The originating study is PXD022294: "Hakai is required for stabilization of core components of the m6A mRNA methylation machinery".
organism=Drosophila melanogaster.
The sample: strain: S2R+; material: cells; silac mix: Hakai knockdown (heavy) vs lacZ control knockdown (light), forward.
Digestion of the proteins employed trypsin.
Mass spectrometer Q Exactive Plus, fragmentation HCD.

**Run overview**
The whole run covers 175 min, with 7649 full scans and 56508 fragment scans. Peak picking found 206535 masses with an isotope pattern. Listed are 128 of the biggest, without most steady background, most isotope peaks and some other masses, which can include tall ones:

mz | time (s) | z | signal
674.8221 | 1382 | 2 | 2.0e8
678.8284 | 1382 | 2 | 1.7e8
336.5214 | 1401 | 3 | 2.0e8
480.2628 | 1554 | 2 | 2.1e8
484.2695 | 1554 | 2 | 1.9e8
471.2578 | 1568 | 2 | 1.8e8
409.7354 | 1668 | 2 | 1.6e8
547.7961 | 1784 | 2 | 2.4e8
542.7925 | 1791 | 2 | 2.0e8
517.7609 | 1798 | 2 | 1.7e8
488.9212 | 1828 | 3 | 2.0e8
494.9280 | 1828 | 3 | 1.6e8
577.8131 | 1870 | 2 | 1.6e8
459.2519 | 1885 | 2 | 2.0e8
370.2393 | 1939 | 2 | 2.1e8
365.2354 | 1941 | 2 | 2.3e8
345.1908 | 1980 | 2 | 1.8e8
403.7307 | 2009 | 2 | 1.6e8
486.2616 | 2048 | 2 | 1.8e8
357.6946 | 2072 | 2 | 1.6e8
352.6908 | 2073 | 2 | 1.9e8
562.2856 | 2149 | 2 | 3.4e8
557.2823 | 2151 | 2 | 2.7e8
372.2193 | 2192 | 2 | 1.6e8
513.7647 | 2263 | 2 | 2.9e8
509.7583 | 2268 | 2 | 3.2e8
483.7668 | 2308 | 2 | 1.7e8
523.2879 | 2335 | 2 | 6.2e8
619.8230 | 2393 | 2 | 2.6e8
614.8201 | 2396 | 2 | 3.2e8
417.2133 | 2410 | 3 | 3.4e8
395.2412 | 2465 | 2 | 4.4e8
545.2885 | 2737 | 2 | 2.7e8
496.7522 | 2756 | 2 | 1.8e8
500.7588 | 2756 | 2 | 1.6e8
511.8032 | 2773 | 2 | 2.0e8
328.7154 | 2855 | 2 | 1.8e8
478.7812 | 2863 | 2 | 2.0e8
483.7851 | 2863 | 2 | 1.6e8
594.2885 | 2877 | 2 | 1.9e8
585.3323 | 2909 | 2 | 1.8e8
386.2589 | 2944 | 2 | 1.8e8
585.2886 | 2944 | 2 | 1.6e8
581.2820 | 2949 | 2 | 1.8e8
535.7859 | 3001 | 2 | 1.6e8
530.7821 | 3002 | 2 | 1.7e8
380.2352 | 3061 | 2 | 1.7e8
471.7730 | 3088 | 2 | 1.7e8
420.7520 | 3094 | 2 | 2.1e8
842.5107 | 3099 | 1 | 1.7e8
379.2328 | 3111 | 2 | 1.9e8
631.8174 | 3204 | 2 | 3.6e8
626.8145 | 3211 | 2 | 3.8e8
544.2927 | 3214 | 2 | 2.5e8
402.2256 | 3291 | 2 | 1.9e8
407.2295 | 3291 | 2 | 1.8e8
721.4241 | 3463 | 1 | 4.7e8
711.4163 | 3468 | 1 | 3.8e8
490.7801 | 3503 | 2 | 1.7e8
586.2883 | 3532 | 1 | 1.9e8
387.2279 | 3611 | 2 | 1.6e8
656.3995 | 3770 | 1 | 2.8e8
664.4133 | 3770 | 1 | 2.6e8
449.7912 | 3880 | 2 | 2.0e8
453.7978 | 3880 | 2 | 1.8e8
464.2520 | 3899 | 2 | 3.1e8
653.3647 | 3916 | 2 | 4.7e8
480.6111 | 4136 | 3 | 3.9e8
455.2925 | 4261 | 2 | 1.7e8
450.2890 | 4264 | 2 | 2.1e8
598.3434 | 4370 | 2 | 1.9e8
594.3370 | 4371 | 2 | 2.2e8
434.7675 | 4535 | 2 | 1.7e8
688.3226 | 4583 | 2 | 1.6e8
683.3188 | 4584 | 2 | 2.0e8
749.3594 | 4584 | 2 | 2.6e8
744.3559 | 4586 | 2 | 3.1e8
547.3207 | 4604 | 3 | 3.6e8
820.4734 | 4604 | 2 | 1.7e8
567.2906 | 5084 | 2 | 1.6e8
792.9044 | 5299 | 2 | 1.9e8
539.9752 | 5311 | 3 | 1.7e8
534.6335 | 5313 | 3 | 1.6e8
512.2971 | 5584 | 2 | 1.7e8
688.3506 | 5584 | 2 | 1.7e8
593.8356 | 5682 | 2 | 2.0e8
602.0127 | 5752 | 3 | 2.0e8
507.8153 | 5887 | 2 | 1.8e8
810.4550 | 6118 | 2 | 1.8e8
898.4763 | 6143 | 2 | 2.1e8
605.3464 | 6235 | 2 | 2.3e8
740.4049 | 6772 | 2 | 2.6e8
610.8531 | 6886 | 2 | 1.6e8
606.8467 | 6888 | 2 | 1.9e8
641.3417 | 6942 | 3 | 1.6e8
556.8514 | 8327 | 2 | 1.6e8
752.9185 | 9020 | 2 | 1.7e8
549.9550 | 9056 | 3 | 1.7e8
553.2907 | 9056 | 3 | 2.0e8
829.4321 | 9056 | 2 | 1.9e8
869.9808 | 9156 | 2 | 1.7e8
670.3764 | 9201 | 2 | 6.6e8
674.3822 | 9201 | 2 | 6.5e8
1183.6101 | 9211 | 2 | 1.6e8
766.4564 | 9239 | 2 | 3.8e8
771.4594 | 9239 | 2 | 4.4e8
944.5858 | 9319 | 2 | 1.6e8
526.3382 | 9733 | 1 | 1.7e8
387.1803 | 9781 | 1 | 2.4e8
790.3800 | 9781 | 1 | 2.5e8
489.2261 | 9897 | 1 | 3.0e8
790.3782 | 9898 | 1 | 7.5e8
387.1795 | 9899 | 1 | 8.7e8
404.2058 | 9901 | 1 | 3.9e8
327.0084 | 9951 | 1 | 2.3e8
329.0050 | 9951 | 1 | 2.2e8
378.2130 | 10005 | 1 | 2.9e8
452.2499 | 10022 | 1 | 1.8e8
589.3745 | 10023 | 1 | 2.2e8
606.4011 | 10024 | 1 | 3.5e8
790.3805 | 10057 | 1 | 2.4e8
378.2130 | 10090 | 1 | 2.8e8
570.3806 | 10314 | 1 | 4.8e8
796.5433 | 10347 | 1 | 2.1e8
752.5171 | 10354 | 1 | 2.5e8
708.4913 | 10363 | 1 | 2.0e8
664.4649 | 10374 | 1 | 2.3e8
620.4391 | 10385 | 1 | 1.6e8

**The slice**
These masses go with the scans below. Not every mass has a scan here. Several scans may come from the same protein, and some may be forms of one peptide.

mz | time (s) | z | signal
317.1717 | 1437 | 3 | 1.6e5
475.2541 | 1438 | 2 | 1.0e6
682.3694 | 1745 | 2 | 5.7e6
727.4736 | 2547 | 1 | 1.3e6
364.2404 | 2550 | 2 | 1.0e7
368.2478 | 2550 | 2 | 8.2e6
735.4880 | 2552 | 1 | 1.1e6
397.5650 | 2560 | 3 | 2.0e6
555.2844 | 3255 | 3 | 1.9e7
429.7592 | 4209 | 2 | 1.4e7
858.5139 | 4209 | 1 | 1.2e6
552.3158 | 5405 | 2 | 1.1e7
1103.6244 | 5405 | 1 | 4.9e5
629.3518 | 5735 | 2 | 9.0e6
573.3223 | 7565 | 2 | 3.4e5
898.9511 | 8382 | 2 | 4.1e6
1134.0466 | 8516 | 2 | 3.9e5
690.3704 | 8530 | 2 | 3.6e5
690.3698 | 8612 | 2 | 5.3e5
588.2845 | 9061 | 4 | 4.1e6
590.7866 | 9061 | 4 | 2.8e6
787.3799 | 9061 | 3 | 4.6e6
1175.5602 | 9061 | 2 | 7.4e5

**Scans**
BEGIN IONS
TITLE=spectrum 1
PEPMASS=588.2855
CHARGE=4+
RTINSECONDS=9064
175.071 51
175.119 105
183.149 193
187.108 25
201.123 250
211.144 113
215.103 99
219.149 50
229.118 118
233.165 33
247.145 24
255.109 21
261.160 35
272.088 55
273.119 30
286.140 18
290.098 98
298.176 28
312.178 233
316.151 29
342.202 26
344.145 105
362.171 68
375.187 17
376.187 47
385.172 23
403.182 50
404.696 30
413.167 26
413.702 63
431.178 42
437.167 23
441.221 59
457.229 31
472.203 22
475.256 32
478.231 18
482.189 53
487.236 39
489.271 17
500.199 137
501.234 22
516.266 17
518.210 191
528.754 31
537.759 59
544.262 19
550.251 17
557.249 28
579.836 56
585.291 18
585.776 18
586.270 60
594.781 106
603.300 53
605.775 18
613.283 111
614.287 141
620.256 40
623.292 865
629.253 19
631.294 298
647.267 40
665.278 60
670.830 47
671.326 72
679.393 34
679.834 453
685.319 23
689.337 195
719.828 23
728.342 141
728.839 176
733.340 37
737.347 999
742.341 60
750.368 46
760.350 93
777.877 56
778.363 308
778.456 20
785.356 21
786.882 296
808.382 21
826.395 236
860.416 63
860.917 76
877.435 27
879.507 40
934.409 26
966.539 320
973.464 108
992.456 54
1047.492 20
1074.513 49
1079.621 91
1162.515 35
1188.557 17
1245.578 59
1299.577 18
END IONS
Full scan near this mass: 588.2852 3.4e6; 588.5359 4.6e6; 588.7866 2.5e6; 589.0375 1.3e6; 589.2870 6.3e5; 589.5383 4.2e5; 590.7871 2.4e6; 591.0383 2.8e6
Annotated peaks: 175.12 = y1 +R; 312.18 = y2 +H; 441.22 = y3 +E; 689.34 = y5 +TF; 826.40 = y6 +H; 413.70 = y6++; 973.46 = y7 +F; 487.24 = y7++; 1074.51 = y8 +T; 537.76 = y8++; 1188.56 = y9 +N; 594.78 = y9++; 1245.58 = y10 +G; 623.29 = y10++; 679.83 = y11++ +I; 737.35 = y12++ +D; 786.88 = y13++ +V; 860.42 = y14++ +F; 175.07 = b2 +SS; 290.10 = b3 +D; 403.18 = b4 +L; 518.21 = b5 +D; 631.29 = b6 +L; 778.36 = b7 +F; 877.44 = b8 +V; 992.46 = b9 +D; 671.33 = y5-H2O; 808.38 = y6-H2O; 404.70 = y6-H2O++; 478.23 = y7-H2O++; 528.75 = y8-H2O++; 585.78 = y9-H2O++; 586.27 = y9-NH3++; 614.29 = y10-H2O++; 670.83 = y11-H2O++; 728.34 = y12-H2O++; 728.84 = y12-NH3++; 777.88 = y13-H2O++; 272.09 = b3-H2O; 385.17 = b4-H2O; 500.20 = b5-H2O; 613.28 = b6-H2O; 760.35 = b7-H2O; 375.19 = a4; 603.30 = a6; 750.37 = a7; 187.11 = internal-VD-CO; 201.12 = internal-DL-CO; 215.10 = internal-VD; 219.15 = internal-FV-CO; 229.12 = internal-DL; 233.17 = internal-LF-CO; 247.15 = internal-FV; 255.11 = internal-GNT-H2O; 261.16 = internal-LF; 273.12 = internal-GNT; 286.14 = internal-DIG; 316.15 = internal-SDL; 342.20 = internal-LDL; 344.15 = internal-DLD; 362.17 = internal-FVD; 376.19 = internal-DLF; 431.18 = internal-SDLD; 457.23 = internal-DLDL; 475.26 = internal-DLFV; 489.27 = internal-LDLF; 860.92 = y14++ M+1
Possible identities:
- SSDLDLFVDIGNTFHTFEHR [99%]

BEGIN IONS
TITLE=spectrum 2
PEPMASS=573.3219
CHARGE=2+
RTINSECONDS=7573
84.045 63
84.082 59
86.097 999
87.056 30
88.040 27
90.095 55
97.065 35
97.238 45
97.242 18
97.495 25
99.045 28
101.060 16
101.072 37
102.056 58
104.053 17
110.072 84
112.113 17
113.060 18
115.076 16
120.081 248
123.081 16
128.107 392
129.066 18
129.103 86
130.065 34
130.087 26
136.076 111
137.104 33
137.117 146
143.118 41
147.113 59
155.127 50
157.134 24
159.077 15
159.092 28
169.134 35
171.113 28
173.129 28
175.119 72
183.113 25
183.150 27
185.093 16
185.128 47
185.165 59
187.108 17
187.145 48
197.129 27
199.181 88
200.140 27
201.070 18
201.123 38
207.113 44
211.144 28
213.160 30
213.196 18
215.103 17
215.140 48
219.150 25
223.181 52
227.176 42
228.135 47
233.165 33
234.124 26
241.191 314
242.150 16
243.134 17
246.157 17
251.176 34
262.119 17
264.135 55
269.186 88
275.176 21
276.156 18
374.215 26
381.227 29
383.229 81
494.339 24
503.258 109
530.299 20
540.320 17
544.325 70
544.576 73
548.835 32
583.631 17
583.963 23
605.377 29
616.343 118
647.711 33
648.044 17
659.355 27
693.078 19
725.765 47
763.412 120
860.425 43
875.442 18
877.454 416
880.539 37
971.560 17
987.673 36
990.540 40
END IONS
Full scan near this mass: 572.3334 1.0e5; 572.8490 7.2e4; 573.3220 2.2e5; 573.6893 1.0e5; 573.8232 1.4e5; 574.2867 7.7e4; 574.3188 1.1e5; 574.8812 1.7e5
Annotated peaks: 175.12 = y1 +R; 246.16 = y2 +A; 374.22 = y3 +Q; 503.26 = y4 +E; 616.34 = y5 +I; 763.41 = y6 +F; 877.45 = y7 +N; 990.54 = y8 +I; 269.19 = b2 +[Acetyl]-LI; 383.23 = b3 +N; 530.30 = b4 +F; 860.43 = y7-NH3; 251.18 = b2-H2O; 128.11 = a1; 241.19 = a2; 200.14 = internal-IN-CO; 215.14 = internal-IE-CO; 228.14 = internal-IN; 234.12 = internal-NF-CO; 243.13 = internal-IE; 262.12 = internal-NF; 84.05 = immonium E-H2O; 86.10 = immonium L/I; 87.06 = immonium N; 101.07 = immonium Q; 102.06 = immonium E; 120.08 = immonium F
Possible identities:
- [Acetyl]-LINFIEQAR [85%]

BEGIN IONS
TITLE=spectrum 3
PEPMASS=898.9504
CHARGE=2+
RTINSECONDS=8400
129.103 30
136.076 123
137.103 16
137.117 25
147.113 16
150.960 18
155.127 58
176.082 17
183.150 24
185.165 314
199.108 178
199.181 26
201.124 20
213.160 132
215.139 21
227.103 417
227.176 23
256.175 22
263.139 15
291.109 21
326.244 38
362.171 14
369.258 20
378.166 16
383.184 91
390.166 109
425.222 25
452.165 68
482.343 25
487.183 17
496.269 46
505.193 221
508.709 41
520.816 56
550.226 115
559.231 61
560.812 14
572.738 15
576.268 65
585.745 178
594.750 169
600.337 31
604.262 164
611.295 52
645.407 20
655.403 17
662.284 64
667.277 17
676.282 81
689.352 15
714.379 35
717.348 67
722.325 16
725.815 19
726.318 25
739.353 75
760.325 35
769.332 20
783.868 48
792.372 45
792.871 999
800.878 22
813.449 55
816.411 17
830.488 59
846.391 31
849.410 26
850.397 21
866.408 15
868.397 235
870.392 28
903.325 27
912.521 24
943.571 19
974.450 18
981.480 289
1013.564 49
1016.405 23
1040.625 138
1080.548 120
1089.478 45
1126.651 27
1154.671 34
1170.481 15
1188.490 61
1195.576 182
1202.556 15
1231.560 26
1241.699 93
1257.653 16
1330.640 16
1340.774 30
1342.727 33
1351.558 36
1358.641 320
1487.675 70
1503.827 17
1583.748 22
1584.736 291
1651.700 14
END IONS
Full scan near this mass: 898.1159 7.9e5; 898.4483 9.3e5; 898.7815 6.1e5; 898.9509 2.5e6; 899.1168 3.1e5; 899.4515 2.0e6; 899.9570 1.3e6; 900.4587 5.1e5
Annotated peaks: 155.13 = y1 +K[Label:13C(6)15N(2)]; 383.18 = y2 +C[Nethylmaleimide]; 496.27 = y3 +L; 611.30 = y4 +D; 739.35 = y5 +Q; 868.40 = y6 +E; 981.48 = y7 +I; 1080.55 = y8 +V; 1195.58 = y9 +D; 1358.64 = y10 +Y; 1487.68 = y11 +E; 1584.74 = y12 +P; 792.87 = y12++; 849.41 = y13++ +I; 213.16 = b2 +VI; 717.35 = b6; 816.41 = b7 +V; 137.12 = y1-H2O; 722.33 = y5-NH3; 783.87 = y12-H2O++; 185.17 = a2; 689.35 = a6; 199.11 = internal-PE-CO; 227.10 = internal-PE; 378.17 = internal-YDV; 390.17 = internal-PEY; 505.19 = internal-PEYD; 604.26 = internal-PEYDV; 136.08 = immonium Y
Possible identities:
- VIPEYDVIEQDLC[Nethylmaleimide]K[Label:13C(6)15N(2)] [99%]

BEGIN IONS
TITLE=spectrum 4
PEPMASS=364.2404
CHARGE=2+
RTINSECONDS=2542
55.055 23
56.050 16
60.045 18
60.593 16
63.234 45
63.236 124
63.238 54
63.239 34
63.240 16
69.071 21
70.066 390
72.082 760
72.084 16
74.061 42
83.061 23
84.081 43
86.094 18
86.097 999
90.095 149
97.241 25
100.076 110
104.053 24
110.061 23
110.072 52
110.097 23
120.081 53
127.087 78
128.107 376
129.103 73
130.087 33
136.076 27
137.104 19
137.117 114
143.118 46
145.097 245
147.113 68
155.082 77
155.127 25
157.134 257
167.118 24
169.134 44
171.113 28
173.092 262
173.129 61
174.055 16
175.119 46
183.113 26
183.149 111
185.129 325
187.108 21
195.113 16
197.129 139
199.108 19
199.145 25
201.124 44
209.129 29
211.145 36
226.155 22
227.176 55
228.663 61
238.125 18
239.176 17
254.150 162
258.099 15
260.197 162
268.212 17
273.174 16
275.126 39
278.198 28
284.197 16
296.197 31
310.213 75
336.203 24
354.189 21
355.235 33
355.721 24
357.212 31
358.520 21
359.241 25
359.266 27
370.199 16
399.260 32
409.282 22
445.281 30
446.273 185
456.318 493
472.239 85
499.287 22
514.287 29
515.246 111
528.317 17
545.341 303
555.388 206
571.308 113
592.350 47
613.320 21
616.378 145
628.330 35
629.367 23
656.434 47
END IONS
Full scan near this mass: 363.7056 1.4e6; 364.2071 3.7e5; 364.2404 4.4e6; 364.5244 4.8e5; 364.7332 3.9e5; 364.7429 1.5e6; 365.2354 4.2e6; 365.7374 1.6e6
Annotated peaks: 147.11 = y1 +K; 260.20 = y2 +I; 359.27 = y3 +V; 456.32 = y4 +P; 228.66 = y4++; 555.39 = y5 +V; 278.20 = y5++; 656.43 = y6 +T; 173.09 = b2 +AT; 129.10 = y1-H2O; 130.09 = y1-NH3; 155.08 = b2-H2O; 254.15 = b3-H2O; 145.10 = a2; 355.24 = parent-H2O++; 169.13 = internal-VP-CO; 173.13 = internal-TV-CO; 183.11 = internal-TV-H2O; 197.13 = internal-VP; 201.12 = internal-TV; 296.20 = internal-VPV; 310.21 = internal-PVI; 409.28 = internal-VPVI; 70.07 = immonium P; 72.08 = immonium V; 74.06 = immonium T; 84.08 = immonium K-NH3; 86.10 = immonium L/I
Possible identities:
- ATVPVIK [99%]

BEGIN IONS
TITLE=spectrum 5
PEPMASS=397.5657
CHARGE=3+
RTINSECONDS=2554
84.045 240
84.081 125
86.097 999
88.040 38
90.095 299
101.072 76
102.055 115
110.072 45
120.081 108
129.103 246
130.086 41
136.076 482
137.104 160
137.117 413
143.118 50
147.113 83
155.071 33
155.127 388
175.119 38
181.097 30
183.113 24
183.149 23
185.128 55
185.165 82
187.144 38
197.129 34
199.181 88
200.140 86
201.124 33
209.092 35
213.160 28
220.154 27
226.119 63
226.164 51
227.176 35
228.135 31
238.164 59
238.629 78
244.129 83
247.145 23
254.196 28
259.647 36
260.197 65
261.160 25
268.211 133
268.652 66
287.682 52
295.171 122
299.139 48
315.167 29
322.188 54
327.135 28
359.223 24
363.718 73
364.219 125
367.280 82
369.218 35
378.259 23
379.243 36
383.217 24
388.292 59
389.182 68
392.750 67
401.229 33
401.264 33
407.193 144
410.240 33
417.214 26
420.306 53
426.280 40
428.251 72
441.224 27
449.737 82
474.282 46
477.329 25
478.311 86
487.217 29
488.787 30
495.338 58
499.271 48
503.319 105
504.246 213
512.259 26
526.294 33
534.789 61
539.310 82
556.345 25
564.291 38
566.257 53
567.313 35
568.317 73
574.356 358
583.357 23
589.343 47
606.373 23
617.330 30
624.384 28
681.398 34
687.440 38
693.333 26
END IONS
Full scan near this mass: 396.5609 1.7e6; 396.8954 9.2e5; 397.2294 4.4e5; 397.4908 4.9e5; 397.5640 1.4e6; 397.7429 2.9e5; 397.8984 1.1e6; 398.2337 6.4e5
Annotated peaks: 147.11 = y1 +K; 260.20 = y2 +L; 388.29 = y3 +K; 503.32 = y4 +D; 574.36 = y5 +A; 287.68 = y5++; 687.44 = y6 +I; 392.75 = y7++ +P; 474.28 = y8++ +Y; 359.22 = y9+++ +K; 244.13 = b2 +DK; 407.19 = b3 +Y; 504.25 = b4 +P; 617.33 = b5 +I; 129.10 = y1-H2O; 130.09 = y1-NH3; 556.35 = y5-H2O; 226.12 = b2-H2O; 389.18 = b3-H2O; 487.22 = b4-NH3; 88.04 = a1; 315.17 = internal-ADK; 428.25 = internal-IADK; 84.08 = immonium K-NH3; 86.10 = immonium L/I; 136.08 = immonium Y
Possible identities:
- DKYPIADKLK [99%]

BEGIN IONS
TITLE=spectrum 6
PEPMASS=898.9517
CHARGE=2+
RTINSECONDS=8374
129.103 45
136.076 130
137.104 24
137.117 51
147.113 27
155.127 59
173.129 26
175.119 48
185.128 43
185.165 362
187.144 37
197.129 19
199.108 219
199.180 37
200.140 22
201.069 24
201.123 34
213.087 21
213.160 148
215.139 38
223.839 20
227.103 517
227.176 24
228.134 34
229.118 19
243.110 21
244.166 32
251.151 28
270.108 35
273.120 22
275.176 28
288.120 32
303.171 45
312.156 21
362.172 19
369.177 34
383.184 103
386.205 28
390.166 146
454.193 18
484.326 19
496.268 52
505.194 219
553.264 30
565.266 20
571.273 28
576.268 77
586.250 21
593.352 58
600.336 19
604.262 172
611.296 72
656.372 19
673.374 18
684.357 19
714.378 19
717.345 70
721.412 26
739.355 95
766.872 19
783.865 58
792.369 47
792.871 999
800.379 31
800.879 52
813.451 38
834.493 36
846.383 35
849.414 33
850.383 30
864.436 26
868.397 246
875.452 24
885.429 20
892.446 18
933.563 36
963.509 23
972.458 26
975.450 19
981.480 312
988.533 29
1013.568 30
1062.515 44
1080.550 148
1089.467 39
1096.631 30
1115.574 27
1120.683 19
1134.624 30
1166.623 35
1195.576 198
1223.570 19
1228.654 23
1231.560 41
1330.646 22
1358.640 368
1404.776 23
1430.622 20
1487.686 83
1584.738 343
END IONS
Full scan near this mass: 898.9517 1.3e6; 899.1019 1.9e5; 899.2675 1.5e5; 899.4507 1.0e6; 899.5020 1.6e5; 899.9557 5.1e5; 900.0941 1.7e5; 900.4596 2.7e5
Same precursor as scan 3 and at about the same time. The peaks in common include that scan's y7, y8, y9, y10, y11, y12, y12++ and y13++.
Annotated peaks: 155.13 = y1 +K[Label:13C(6)15N(2)]; 383.18 = y2 +C[Nethylmaleimide]; 496.27 = y3 +L; 611.30 = y4 +D; 739.36 = y5 +Q; 868.40 = y6 +E; 981.48 = y7 +I; 1080.55 = y8 +V; 1195.58 = y9 +D; 1358.64 = y10 +Y; 1487.69 = y11 +E; 1584.74 = y12 +P; 792.87 = y12++; 849.41 = y13++ +I; 213.16 = b2 +VI; 717.35 = b6; 137.12 = y1-H2O; 850.38 = y6-H2O; 783.87 = y12-H2O++; 185.17 = a2; 199.11 = internal-PE-CO; 201.12 = internal-DL-CO; 227.10 = internal-PE; 229.12 = internal-DL; 390.17 = internal-PEY; 505.19 = internal-PEYD; 604.26 = internal-PEYDV; 136.08 = immonium Y
Possible identities:
- VIPEYDVIEQDLC[Nethylmaleimide]K[Label:13C(6)15N(2)] [99%]

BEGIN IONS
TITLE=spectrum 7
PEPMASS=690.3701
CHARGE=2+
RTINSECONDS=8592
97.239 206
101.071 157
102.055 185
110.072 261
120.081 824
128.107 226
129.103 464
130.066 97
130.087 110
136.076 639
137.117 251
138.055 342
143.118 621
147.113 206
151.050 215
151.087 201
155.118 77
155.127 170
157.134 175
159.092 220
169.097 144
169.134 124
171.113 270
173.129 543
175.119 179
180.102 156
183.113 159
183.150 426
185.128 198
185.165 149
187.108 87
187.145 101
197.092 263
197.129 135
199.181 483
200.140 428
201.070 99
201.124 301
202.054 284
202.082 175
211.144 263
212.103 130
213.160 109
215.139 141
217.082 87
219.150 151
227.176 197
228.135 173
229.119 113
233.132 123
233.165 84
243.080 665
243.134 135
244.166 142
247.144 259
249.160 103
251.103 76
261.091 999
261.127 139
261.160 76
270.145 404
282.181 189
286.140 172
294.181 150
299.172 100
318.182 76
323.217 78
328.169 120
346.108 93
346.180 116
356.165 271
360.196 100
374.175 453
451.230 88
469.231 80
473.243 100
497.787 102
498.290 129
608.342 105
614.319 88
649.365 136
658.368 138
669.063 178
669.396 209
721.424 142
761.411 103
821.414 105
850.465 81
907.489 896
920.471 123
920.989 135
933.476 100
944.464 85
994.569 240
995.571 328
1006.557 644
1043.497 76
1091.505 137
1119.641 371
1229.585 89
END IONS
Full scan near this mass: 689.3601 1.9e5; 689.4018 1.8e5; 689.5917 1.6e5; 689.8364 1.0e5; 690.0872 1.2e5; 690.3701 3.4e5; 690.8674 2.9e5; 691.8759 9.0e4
Annotated peaks: 147.11 = y1 +K; 294.18 = y2 +F; 608.34 = y5 +TNV; 721.42 = y6 +I; 850.47 = y7 +E; 907.49 = y8 +G; 1006.56 = y9 +V; 1119.64 = y10 +I; 261.09 = b2 +[Acetyl]-AM[Oxidation]; 374.18 = b3 +I; 473.24 = b4 +V; 129.10 = y1-H2O; 130.09 = y1-NH3; 197.09 = b2-CH4SO; 243.08 = b2-H2O; 356.17 = b3-H2O; 346.18 = a3; 658.37 = parent-CH4SO++; 286.14 = internal-VGE; 360.20 = internal-M[Oxidation]IV; 102.06 = immonium E; 120.08 = immonium F
Possible identities:
- [Acetyl]-AM[Oxidation]IVGEITNVFK [75%]

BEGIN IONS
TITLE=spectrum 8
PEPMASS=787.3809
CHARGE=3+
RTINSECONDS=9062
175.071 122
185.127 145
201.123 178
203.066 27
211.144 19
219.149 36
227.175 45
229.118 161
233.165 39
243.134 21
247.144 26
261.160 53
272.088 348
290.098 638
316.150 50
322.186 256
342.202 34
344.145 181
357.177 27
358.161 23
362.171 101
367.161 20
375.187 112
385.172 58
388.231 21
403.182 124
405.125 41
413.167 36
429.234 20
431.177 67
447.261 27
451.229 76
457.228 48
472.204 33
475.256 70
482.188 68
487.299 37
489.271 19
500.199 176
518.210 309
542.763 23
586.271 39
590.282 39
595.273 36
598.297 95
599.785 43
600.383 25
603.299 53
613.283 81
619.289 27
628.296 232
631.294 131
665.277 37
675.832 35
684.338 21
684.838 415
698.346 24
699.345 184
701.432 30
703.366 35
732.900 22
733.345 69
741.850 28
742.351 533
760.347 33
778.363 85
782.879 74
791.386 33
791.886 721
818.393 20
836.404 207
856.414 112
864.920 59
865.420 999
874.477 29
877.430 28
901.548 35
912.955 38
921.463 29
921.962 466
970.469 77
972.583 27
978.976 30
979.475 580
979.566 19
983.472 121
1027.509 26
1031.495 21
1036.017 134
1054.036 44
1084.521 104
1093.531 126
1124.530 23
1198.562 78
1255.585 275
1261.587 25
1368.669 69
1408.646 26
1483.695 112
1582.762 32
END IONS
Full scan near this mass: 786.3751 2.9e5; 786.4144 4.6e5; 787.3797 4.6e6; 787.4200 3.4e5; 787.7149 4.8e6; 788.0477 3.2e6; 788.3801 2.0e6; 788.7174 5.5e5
Against scan 1, the neutral mass is about 10.01 Da heavier. Shared peaks include scan 1's b2, b3, b4, b5, b6, b7 and b8. Shifted by that mass: scan 1's y1 to 185.13, y2 to 322.19, y3 to 451.23, y5 to 699.35, y6 to 836.40.
Annotated peaks: 185.13 = y1 +R[Label:13C(6)15N(4)]; 322.19 = y2 +H; 451.23 = y3 +E; 598.30 = y4 +F; 699.35 = y5 +T; 836.40 = y6 +H; 983.47 = y7 +F; 1084.52 = y8 +T; 542.76 = y8++; 1198.56 = y9 +N; 599.79 = y9++; 1255.59 = y10 +G; 628.30 = y10++; 1368.67 = y11 +I; 684.84 = y11++; 1483.70 = y12 +D; 742.35 = y12++; 1582.76 = y13 +V; 791.89 = y13++; 865.42 = y14++ +F; 921.96 = y15++ +L; 979.48 = y16++ +D; 1036.02 = y17++ +L; 1093.53 = y18++ +D; 175.07 = b2 +SS; 290.10 = b3 +D; 403.18 = b4 +L; 518.21 = b5 +D; 631.29 = b6 +L; 778.36 = b7 +F; 877.43 = b8 +V; 818.39 = y6-H2O; 619.29 = y10-H2O++; 675.83 = y11-H2O++; 733.35 = y12-H2O++; 782.88 = y13-H2O++; 856.41 = y14-H2O++; 912.96 = y15-H2O++; 970.47 = y16-H2O++; 1027.51 = y17-NH3++; 272.09 = b3-H2O; 385.17 = b4-H2O; 500.20 = b5-H2O; 613.28 = b6-H2O; 760.35 = b7-H2O; 375.19 = a4; 603.30 = a6; 201.12 = internal-DL-CO; 203.07 = internal-SD; 219.15 = internal-FV-CO; 229.12 = internal-DL; 233.17 = internal-LF-CO; 247.14 = internal-FV; 261.16 = internal-LF; 316.15 = internal-SDL; 342.20 = internal-LDL; 344.15 = internal-DLD; 362.17 = internal-FVD; 431.18 = internal-SDLD; 457.23 = internal-DLDL; 475.26 = internal-DLFV; 489.27 = internal-LDLF
Possible identities:
- SSDLDLFVDIGNTFHTFEHR[Label:13C(6)15N(4)] [99%]

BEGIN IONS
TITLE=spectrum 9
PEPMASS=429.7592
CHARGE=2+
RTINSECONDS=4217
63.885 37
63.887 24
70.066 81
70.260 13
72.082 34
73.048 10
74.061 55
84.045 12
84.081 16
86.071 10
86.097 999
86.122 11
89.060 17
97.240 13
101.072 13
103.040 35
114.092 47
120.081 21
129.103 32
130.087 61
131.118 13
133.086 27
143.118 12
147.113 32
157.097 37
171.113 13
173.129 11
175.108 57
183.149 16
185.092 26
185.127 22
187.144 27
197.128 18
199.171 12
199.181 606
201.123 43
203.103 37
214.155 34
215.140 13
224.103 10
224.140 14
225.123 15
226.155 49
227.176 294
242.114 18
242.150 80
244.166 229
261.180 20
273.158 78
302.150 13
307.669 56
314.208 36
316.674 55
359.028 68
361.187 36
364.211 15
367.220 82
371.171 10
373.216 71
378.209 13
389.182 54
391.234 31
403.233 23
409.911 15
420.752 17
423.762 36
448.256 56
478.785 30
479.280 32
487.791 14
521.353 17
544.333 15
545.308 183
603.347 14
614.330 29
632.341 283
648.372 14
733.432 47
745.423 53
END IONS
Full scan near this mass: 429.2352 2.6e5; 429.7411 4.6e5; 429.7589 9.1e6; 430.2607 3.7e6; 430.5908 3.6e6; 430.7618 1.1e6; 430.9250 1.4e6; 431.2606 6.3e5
Annotated peaks: 147.11 = y1 +K; 244.17 = y2 +P; 391.23 = y3 +F; 448.26 = y4 +G; 545.31 = y5 +P; 273.16 = y5++; 632.34 = y6 +S; 316.67 = y6++; 745.42 = y7 +L; 373.22 = y7++; 227.18 = b2 +LL; 314.21 = b3 +S; 129.10 = y1-H2O; 130.09 = y1-NH3; 226.16 = y2-H2O; 614.33 = y6-H2O; 307.67 = y6-H2O++; 364.21 = y7-H2O++; 199.18 = a2; 420.75 = parent-H2O++; 157.10 = internal-SP-CO; 173.13 = internal-LS-CO; 185.09 = internal-SP; 201.12 = internal-LS; 224.10 = internal-SPG-H2O; 242.11 = internal-SPG; 302.15 = internal-PGF; 389.18 = internal-SPGF; 70.07 = immonium P; 84.08 = immonium K-NH3; 86.10 = immonium L/I; 120.08 = immonium F
Possible identities:
- LLSPGFPK [99%]

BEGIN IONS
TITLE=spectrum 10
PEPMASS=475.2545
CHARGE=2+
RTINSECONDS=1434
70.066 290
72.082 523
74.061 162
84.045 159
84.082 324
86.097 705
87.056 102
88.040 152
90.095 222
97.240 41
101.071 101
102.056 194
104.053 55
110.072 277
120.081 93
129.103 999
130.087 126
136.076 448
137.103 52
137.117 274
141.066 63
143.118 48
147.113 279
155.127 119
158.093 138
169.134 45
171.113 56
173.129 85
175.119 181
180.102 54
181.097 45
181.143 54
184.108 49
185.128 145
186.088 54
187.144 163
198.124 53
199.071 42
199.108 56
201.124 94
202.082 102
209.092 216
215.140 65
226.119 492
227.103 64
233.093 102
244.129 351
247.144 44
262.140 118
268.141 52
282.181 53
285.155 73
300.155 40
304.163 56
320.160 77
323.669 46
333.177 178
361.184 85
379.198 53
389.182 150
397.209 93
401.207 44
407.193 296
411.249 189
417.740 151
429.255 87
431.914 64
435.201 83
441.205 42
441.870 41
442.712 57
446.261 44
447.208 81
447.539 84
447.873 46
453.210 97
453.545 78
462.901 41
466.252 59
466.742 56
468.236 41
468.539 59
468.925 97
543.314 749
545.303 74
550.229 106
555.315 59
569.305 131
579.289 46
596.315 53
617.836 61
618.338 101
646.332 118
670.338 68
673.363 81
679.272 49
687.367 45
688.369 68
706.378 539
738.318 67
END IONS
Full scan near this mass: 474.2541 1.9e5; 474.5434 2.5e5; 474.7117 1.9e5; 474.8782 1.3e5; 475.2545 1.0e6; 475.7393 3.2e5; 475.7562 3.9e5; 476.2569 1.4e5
Against scan 5, the neutral mass is about 241.18 Da lighter. Recurring here: scan 5's b2, b3 and y1. Shifted by that mass: scan 5's y4 to 262.14 (y2 here), y5 to 333.18 (y3 here), y6 to 446.26 (y4 here).
Annotated peaks: 147.11 = y1 +K; 262.14 = y2 +D; 333.18 = y3 +A; 446.26 = y4 +I; 543.31 = y5 +P; 706.38 = y6 +Y; 417.74 = y7++ +K; 244.13 = b2 +DK; 407.19 = b3 +Y; 688.37 = b6 +PIA; 129.10 = y1-H2O; 130.09 = y1-NH3; 226.12 = b2-H2O; 227.10 = b2-NH3; 389.18 = b3-H2O; 88.04 = a1; 379.20 = a3; 466.25 = parent-H2O++; 466.74 = parent-NH3++; 282.18 = internal-PIA; 300.16 = internal-IAD; 397.21 = internal-PIAD; 70.07 = immonium P; 84.08 = immonium K-NH3; 86.10 = immonium L/I; 136.08 = immonium Y
Possible identities:
- DKYPIADK [99%]

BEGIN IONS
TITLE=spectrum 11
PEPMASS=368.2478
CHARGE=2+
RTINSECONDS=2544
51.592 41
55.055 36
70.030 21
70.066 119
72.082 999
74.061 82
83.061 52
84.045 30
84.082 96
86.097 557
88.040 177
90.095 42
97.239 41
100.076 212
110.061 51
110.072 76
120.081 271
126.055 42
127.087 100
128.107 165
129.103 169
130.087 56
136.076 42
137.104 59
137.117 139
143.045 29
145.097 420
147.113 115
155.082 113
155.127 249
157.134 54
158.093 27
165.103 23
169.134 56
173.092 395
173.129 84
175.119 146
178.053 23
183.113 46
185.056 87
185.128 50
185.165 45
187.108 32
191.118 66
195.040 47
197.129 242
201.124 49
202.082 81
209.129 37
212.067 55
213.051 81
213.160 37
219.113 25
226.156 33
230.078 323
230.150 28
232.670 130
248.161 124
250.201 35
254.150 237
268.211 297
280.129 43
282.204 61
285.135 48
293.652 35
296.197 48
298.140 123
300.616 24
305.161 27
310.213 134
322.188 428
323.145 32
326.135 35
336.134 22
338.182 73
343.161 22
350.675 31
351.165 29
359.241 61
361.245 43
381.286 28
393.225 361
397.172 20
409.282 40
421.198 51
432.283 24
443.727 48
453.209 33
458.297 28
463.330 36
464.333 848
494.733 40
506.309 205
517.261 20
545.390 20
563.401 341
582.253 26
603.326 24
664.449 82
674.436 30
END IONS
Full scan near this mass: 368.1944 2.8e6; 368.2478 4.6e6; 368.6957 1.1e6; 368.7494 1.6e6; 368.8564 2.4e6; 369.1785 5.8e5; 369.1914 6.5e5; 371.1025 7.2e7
Relative to scan 4, this peptide measures about 8.01 Da heavier. The peaks in common include scan 4's b2. Moved by the same mass, divided by the ion's charge: that scan's y1 to 155.13, y2 to 268.21, y4 to 464.33, y4++ to 232.67, y5 to 563.40.
Annotated peaks: 155.13 = y1 +K[Label:13C(6)15N(2)]; 268.21 = y2 +I; 464.33 = y4 +PV; 232.67 = y4++; 563.40 = y5 +V; 282.20 = y5++; 664.45 = y6 +T; 173.09 = b2 +AT; 137.12 = y1-H2O; 250.20 = y2-H2O; 155.08 = b2-H2O; 254.15 = b3-H2O; 145.10 = a2; 359.24 = parent-H2O++; 169.13 = internal-VP-CO; 173.13 = internal-TV-CO; 183.11 = internal-TV-H2O; 185.17 = internal-VI-CO; 197.13 = internal-VP; 201.12 = internal-TV; 213.16 = internal-VI; 296.20 = internal-VPV; 310.21 = internal-PVI; 409.28 = internal-VPVI; 70.07 = immonium P; 72.08 = immonium V; 74.06 = immonium T; 86.10 = immonium L/I
Possible identities:
- ATVPVIK[Label:13C(6)15N(2)] [98%]

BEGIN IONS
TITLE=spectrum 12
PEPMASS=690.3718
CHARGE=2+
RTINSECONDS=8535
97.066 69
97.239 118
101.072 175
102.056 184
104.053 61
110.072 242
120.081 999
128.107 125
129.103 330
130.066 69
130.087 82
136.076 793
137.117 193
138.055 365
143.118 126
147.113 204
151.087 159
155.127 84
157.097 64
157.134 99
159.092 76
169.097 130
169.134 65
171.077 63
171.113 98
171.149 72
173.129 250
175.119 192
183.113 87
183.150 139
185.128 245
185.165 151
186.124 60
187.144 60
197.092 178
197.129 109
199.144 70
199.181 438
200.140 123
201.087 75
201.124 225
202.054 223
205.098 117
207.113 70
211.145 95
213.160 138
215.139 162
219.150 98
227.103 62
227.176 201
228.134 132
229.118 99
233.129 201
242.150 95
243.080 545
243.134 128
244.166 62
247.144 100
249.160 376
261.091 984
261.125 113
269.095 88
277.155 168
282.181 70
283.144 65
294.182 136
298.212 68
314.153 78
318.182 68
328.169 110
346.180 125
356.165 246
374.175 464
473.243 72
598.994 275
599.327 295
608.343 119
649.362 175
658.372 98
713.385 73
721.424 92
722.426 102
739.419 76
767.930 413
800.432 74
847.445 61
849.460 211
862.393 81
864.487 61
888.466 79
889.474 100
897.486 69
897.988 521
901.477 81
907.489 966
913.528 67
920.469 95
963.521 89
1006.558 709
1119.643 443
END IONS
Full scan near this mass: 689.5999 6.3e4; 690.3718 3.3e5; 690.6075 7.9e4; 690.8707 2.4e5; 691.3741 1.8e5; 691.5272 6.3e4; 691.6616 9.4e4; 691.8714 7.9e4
Annotated peaks: 147.11 = y1 +K; 294.18 = y2 +F; 608.34 = y5 +TNV; 721.42 = y6 +I; 907.49 = y8 +GE; 1006.56 = y9 +V; 1119.64 = y10 +I; 261.09 = b2 +[Acetyl]-AM[Oxidation]; 374.18 = b3 +I; 473.24 = b4 +V; 129.10 = y1-H2O; 130.09 = y1-NH3; 277.16 = y2-NH3; 889.47 = y8-H2O; 197.09 = b2-CH4SO; 243.08 = b2-H2O; 356.17 = b3-H2O; 346.18 = a3; 658.37 = parent-CH4SO++; 102.06 = immonium E; 104.05 = immonium M; 120.08 = immonium F
Possible identities:
- [Acetyl]-AM[Oxidation]IVGEITNVFK [80%]

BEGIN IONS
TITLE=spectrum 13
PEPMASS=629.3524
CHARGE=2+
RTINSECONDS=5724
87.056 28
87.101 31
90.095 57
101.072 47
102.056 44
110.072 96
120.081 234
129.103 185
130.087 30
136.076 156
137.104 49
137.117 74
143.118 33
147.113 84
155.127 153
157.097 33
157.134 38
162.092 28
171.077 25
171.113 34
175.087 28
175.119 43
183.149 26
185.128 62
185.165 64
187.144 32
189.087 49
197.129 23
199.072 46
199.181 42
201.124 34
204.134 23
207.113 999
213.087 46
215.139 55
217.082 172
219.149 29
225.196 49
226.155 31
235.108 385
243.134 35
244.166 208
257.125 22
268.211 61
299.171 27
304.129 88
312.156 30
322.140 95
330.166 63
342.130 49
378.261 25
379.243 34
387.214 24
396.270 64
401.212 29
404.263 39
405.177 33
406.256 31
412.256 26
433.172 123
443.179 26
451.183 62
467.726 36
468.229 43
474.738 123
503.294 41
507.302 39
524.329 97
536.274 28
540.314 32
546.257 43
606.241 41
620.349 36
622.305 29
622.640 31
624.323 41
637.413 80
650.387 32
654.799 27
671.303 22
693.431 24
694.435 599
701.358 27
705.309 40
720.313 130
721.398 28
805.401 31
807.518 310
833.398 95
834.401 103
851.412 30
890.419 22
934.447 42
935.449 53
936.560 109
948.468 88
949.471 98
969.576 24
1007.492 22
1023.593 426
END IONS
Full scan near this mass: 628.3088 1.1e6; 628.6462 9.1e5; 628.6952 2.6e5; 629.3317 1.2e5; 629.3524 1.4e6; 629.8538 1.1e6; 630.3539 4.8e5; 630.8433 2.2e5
Annotated peaks: 155.13 = y1 +K[Label:13C(6)15N(2)]; 268.21 = y2 +L; 396.27 = y3 +Q; 524.33 = y4 +Q; 637.41 = y5 +L; 694.44 = y6 +G; 807.52 = y7 +L; 404.26 = y7++; 936.56 = y8 +E; 1023.59 = y9 +S; 235.11 = b2 +SF; 322.14 = b3 +S; 451.18 = b4 +E; 137.12 = y1-H2O; 378.26 = y3-H2O; 379.24 = y3-NH3; 507.30 = y4-NH3; 503.29 = y9-H2O++; 304.13 = b3-H2O; 433.17 = b4-H2O; 546.26 = b5-H2O; 207.11 = a2; 620.35 = parent-H2O++; 143.12 = internal-LG-CO; 171.11 = internal-LG; 189.09 = internal-SE-CO; 199.07 = internal-SE-H2O; 215.14 = internal-EL-CO; 217.08 = internal-SE; 243.13 = internal-EL; 257.13 = internal-QQ; 299.17 = internal-GLQ; 312.16 = internal-SEL-H2O; 330.17 = internal-SEL; 412.26 = internal-LGLQ; 101.07 = immonium Q; 102.06 = immonium E; 120.08 = immonium F
Possible identities:
- SFSELGLQQLK[Label:13C(6)15N(2)] [99%]

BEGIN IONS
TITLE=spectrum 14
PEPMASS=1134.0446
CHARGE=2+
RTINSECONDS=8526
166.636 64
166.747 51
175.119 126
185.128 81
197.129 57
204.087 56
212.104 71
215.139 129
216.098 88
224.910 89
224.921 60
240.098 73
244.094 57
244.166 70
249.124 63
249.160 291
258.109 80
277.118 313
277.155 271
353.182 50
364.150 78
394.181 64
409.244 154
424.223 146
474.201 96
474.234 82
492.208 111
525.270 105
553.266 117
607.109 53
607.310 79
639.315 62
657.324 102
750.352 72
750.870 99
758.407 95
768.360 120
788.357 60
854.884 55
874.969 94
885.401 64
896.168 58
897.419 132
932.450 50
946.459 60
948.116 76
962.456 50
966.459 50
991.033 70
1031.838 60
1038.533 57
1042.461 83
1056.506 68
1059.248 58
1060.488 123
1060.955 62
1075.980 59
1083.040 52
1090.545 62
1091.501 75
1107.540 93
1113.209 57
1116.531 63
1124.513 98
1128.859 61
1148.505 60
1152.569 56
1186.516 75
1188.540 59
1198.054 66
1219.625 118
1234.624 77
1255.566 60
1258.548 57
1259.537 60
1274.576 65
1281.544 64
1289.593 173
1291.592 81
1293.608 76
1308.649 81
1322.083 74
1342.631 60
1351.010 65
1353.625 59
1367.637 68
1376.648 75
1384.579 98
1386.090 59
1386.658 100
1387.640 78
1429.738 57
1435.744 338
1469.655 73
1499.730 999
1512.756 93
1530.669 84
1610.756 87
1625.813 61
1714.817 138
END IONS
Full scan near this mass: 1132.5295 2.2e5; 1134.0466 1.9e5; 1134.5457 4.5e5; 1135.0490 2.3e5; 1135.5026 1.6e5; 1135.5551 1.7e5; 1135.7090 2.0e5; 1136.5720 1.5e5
Annotated peaks: 409.24 = y3 +YVK; 897.42 = y6 +M[Oxidation]C[Nethylmaleimide]I; 1060.49 = y7 +Y; 1188.54 = y8 +Q; 1289.59 = y9 +T; 1499.73 = y11 +PL; 1714.82 = y13 +SQ; 277.16 = b2 +YI; 424.22 = b3 +F; 553.27 = b4 +E; 768.36 = b6 +SQ; 1610.76 = y12-NH3; 750.35 = b6-H2O; 1353.63 = b11-NH3; 249.16 = a2; 525.27 = a4; 364.15 = internal-FES; 492.21 = internal-FESQ
Possible identities:
- YIFESQPLTQYM[Oxidation]C[Nethylmaleimide]IYVK [99%]

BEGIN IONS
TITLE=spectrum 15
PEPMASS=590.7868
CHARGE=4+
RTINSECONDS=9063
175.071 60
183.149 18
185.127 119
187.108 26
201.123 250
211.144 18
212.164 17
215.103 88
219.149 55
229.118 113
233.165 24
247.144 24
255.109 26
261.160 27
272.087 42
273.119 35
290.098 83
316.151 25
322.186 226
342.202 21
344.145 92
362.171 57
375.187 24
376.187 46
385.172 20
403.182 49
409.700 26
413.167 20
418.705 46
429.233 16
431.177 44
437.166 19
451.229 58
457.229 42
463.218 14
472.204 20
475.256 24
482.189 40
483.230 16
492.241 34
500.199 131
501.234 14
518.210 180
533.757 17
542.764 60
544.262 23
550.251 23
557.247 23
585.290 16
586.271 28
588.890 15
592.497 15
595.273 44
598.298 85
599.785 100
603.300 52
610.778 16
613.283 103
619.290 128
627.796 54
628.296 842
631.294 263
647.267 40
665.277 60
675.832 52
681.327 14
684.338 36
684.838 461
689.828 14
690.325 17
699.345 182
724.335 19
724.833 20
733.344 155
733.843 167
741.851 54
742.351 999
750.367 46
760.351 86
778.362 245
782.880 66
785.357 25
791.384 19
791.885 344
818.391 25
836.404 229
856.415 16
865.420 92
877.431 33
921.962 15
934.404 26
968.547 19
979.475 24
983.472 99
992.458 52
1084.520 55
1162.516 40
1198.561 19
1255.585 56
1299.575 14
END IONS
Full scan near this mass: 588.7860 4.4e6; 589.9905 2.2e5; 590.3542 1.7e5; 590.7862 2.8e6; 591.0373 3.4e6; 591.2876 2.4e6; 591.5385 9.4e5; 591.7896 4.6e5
The same neutral mass as scan 8, in a different charge state and at about the same time. The peaks in common include scan 8's y10, y10++, y11++, y12++, y13++, y14++, y15++ and y16++.
Annotated peaks: 185.13 = y1 +R[Label:13C(6)15N(4)]; 322.19 = y2 +H; 451.23 = y3 +E; 598.30 = y4 +F; 699.35 = y5 +T; 836.40 = y6 +H; 418.71 = y6++; 983.47 = y7 +F; 492.24 = y7++; 1084.52 = y8 +T; 542.76 = y8++; 1198.56 = y9 +N; 599.79 = y9++; 1255.59 = y10 +G; 628.30 = y10++; 684.84 = y11++ +I; 742.35 = y12++ +D; 791.89 = y13++ +V; 865.42 = y14++ +F; 921.96 = y15++ +L; 979.48 = y16++ +D; 175.07 = b2 +SS; 290.10 = b3 +D; 403.18 = b4 +L; 518.21 = b5 +D; 631.29 = b6 +L; 778.36 = b7 +F; 877.43 = b8 +V; 992.46 = b9 +D; 818.39 = y6-H2O; 409.70 = y6-H2O++; 483.23 = y7-H2O++; 533.76 = y8-H2O++; 619.29 = y10-H2O++; 675.83 = y11-H2O++; 733.34 = y12-H2O++; 733.84 = y12-NH3++; 782.88 = y13-H2O++; 856.42 = y14-H2O++; 272.09 = b3-H2O; 385.17 = b4-H2O; 500.20 = b5-H2O; 613.28 = b6-H2O; 760.35 = b7-H2O; 375.19 = a4; 603.30 = a6; 750.37 = a7; 187.11 = internal-VD-CO; 201.12 = internal-DL-CO; 215.10 = internal-VD; 219.15 = internal-FV-CO; 229.12 = internal-DL; 233.17 = internal-LF-CO; 247.14 = internal-FV; 255.11 = internal-GNT-H2O; 261.16 = internal-LF; 273.12 = internal-GNT; 316.15 = internal-SDL; 342.20 = internal-LDL; 344.15 = internal-DLD; 362.17 = internal-FVD; 376.19 = internal-DLF; 431.18 = internal-SDLD; 457.23 = internal-DLDL; 475.26 = internal-DLFV
Possible identities:
- SSDLDLFVDIGNTFHTFEHR[Label:13C(6)15N(4)] [99%]

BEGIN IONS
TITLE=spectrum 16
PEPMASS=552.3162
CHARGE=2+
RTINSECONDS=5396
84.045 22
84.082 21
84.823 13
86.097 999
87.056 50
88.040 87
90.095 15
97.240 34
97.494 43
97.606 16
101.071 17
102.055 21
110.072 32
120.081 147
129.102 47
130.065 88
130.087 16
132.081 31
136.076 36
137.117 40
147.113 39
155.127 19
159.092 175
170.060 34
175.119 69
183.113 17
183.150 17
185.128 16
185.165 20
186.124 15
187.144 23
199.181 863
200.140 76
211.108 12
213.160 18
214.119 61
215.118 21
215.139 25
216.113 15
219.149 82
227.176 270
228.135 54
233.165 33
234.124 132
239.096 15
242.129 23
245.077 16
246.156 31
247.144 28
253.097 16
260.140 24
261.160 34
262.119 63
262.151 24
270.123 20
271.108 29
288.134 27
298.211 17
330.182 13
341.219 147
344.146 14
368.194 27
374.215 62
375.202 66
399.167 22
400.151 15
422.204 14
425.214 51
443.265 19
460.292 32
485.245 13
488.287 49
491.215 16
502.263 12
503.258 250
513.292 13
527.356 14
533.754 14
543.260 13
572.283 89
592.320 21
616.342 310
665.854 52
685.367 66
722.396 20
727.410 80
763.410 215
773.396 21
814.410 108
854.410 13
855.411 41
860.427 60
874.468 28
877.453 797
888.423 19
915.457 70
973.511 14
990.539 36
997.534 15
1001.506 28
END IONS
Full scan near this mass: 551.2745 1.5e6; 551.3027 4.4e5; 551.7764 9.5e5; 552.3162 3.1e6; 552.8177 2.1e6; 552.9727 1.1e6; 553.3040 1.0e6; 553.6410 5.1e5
Relative to scan 2, this peptide measures about 42.01 Da lighter. Shared peaks include that scan's y1, y2, y3, y4, y5, y6, y7 and y8. Shifted by that mass: that scan's b2 to 227.18, b3 to 341.22, b4 to 488.29.
Annotated peaks: 175.12 = y1 +R; 246.16 = y2 +A; 374.22 = y3 +Q; 503.26 = y4 +E; 616.34 = y5 +I; 763.41 = y6 +F; 877.45 = y7 +N; 990.54 = y8 +I; 227.18 = b2 +LI; 341.22 = b3 +N; 488.29 = b4 +F; 485.25 = y4-H2O; 860.43 = y7-NH3; 973.51 = y8-NH3; 199.18 = a2; 460.29 = a4; 200.14 = internal-IN-CO; 228.14 = internal-IN; 233.17 = internal-FI-CO; 234.12 = internal-NF-CO; 261.16 = internal-FI; 262.12 = internal-NF; 375.20 = internal-INF; 84.05 = immonium E-H2O; 86.10 = immonium L/I; 87.06 = immonium N; 101.07 = immonium Q; 102.06 = immonium E; 120.08 = immonium F
Possible identities:
- LINFIEQAR [99%]

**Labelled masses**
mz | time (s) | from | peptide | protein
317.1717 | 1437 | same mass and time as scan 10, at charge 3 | DKYPIADK | Tailor
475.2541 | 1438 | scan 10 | DKYPIADK | Tailor
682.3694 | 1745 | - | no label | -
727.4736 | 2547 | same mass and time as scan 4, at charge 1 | ATVPVIK | Tailor
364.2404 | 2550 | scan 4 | ATVPVIK | Tailor
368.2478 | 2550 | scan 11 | ATVPVIK[Label:13C(6)15N(2)] | Tailor
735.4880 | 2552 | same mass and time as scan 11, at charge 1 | ATVPVIK[Label:13C(6)15N(2)] | Tailor
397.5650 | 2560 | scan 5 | DKYPIADKLK | Tailor
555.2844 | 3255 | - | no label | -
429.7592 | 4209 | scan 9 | LLSPGFPK | Tailor
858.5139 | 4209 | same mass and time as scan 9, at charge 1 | LLSPGFPK | Tailor
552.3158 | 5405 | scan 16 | LINFIEQAR | Tailor
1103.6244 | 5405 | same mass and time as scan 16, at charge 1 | LINFIEQAR | Tailor
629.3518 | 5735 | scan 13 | SFSELGLQQLK[Label:13C(6)15N(2)] | Tailor
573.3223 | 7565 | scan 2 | [Acetyl]-LINFIEQAR | Tailor
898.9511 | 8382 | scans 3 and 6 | VIPEYDVIEQDLC[Nethylmaleimide]K[Label:13C(6)15N(2)] | Tailor
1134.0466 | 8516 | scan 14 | YIFESQPLTQYM[Oxidation]C[Nethylmaleimide]IYVK | Tailor
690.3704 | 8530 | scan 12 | [Acetyl]-AM[Oxidation]IVGEITNVFK (uncertain) | Tailor, if the peptide is right
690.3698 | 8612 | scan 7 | [Acetyl]-AM[Oxidation]IVGEITNVFK (uncertain) | Tailor, if the peptide is right
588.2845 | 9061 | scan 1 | SSDLDLFVDIGNTFHTFEHR | Tailor
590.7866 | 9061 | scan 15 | SSDLDLFVDIGNTFHTFEHR[Label:13C(6)15N(4)] | Tailor
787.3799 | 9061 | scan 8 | SSDLDLFVDIGNTFHTFEHR[Label:13C(6)15N(4)] | Tailor
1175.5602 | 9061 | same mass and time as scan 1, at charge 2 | SSDLDLFVDIGNTFHTFEHR | Tailor

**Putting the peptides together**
- Scans 1, 2, 3, 4, 5, 6, 8, 9, 10, 11, 13, 14, 15 and 16: 9 peptides of Terminal uridylyltransferase Tailor (Tailor, Q9VI58). These scans cover residues 226-257, 276-295, 319-327, 359-375 and 435-452 of its 560 residues. Scans 7 and 12 may belong here too.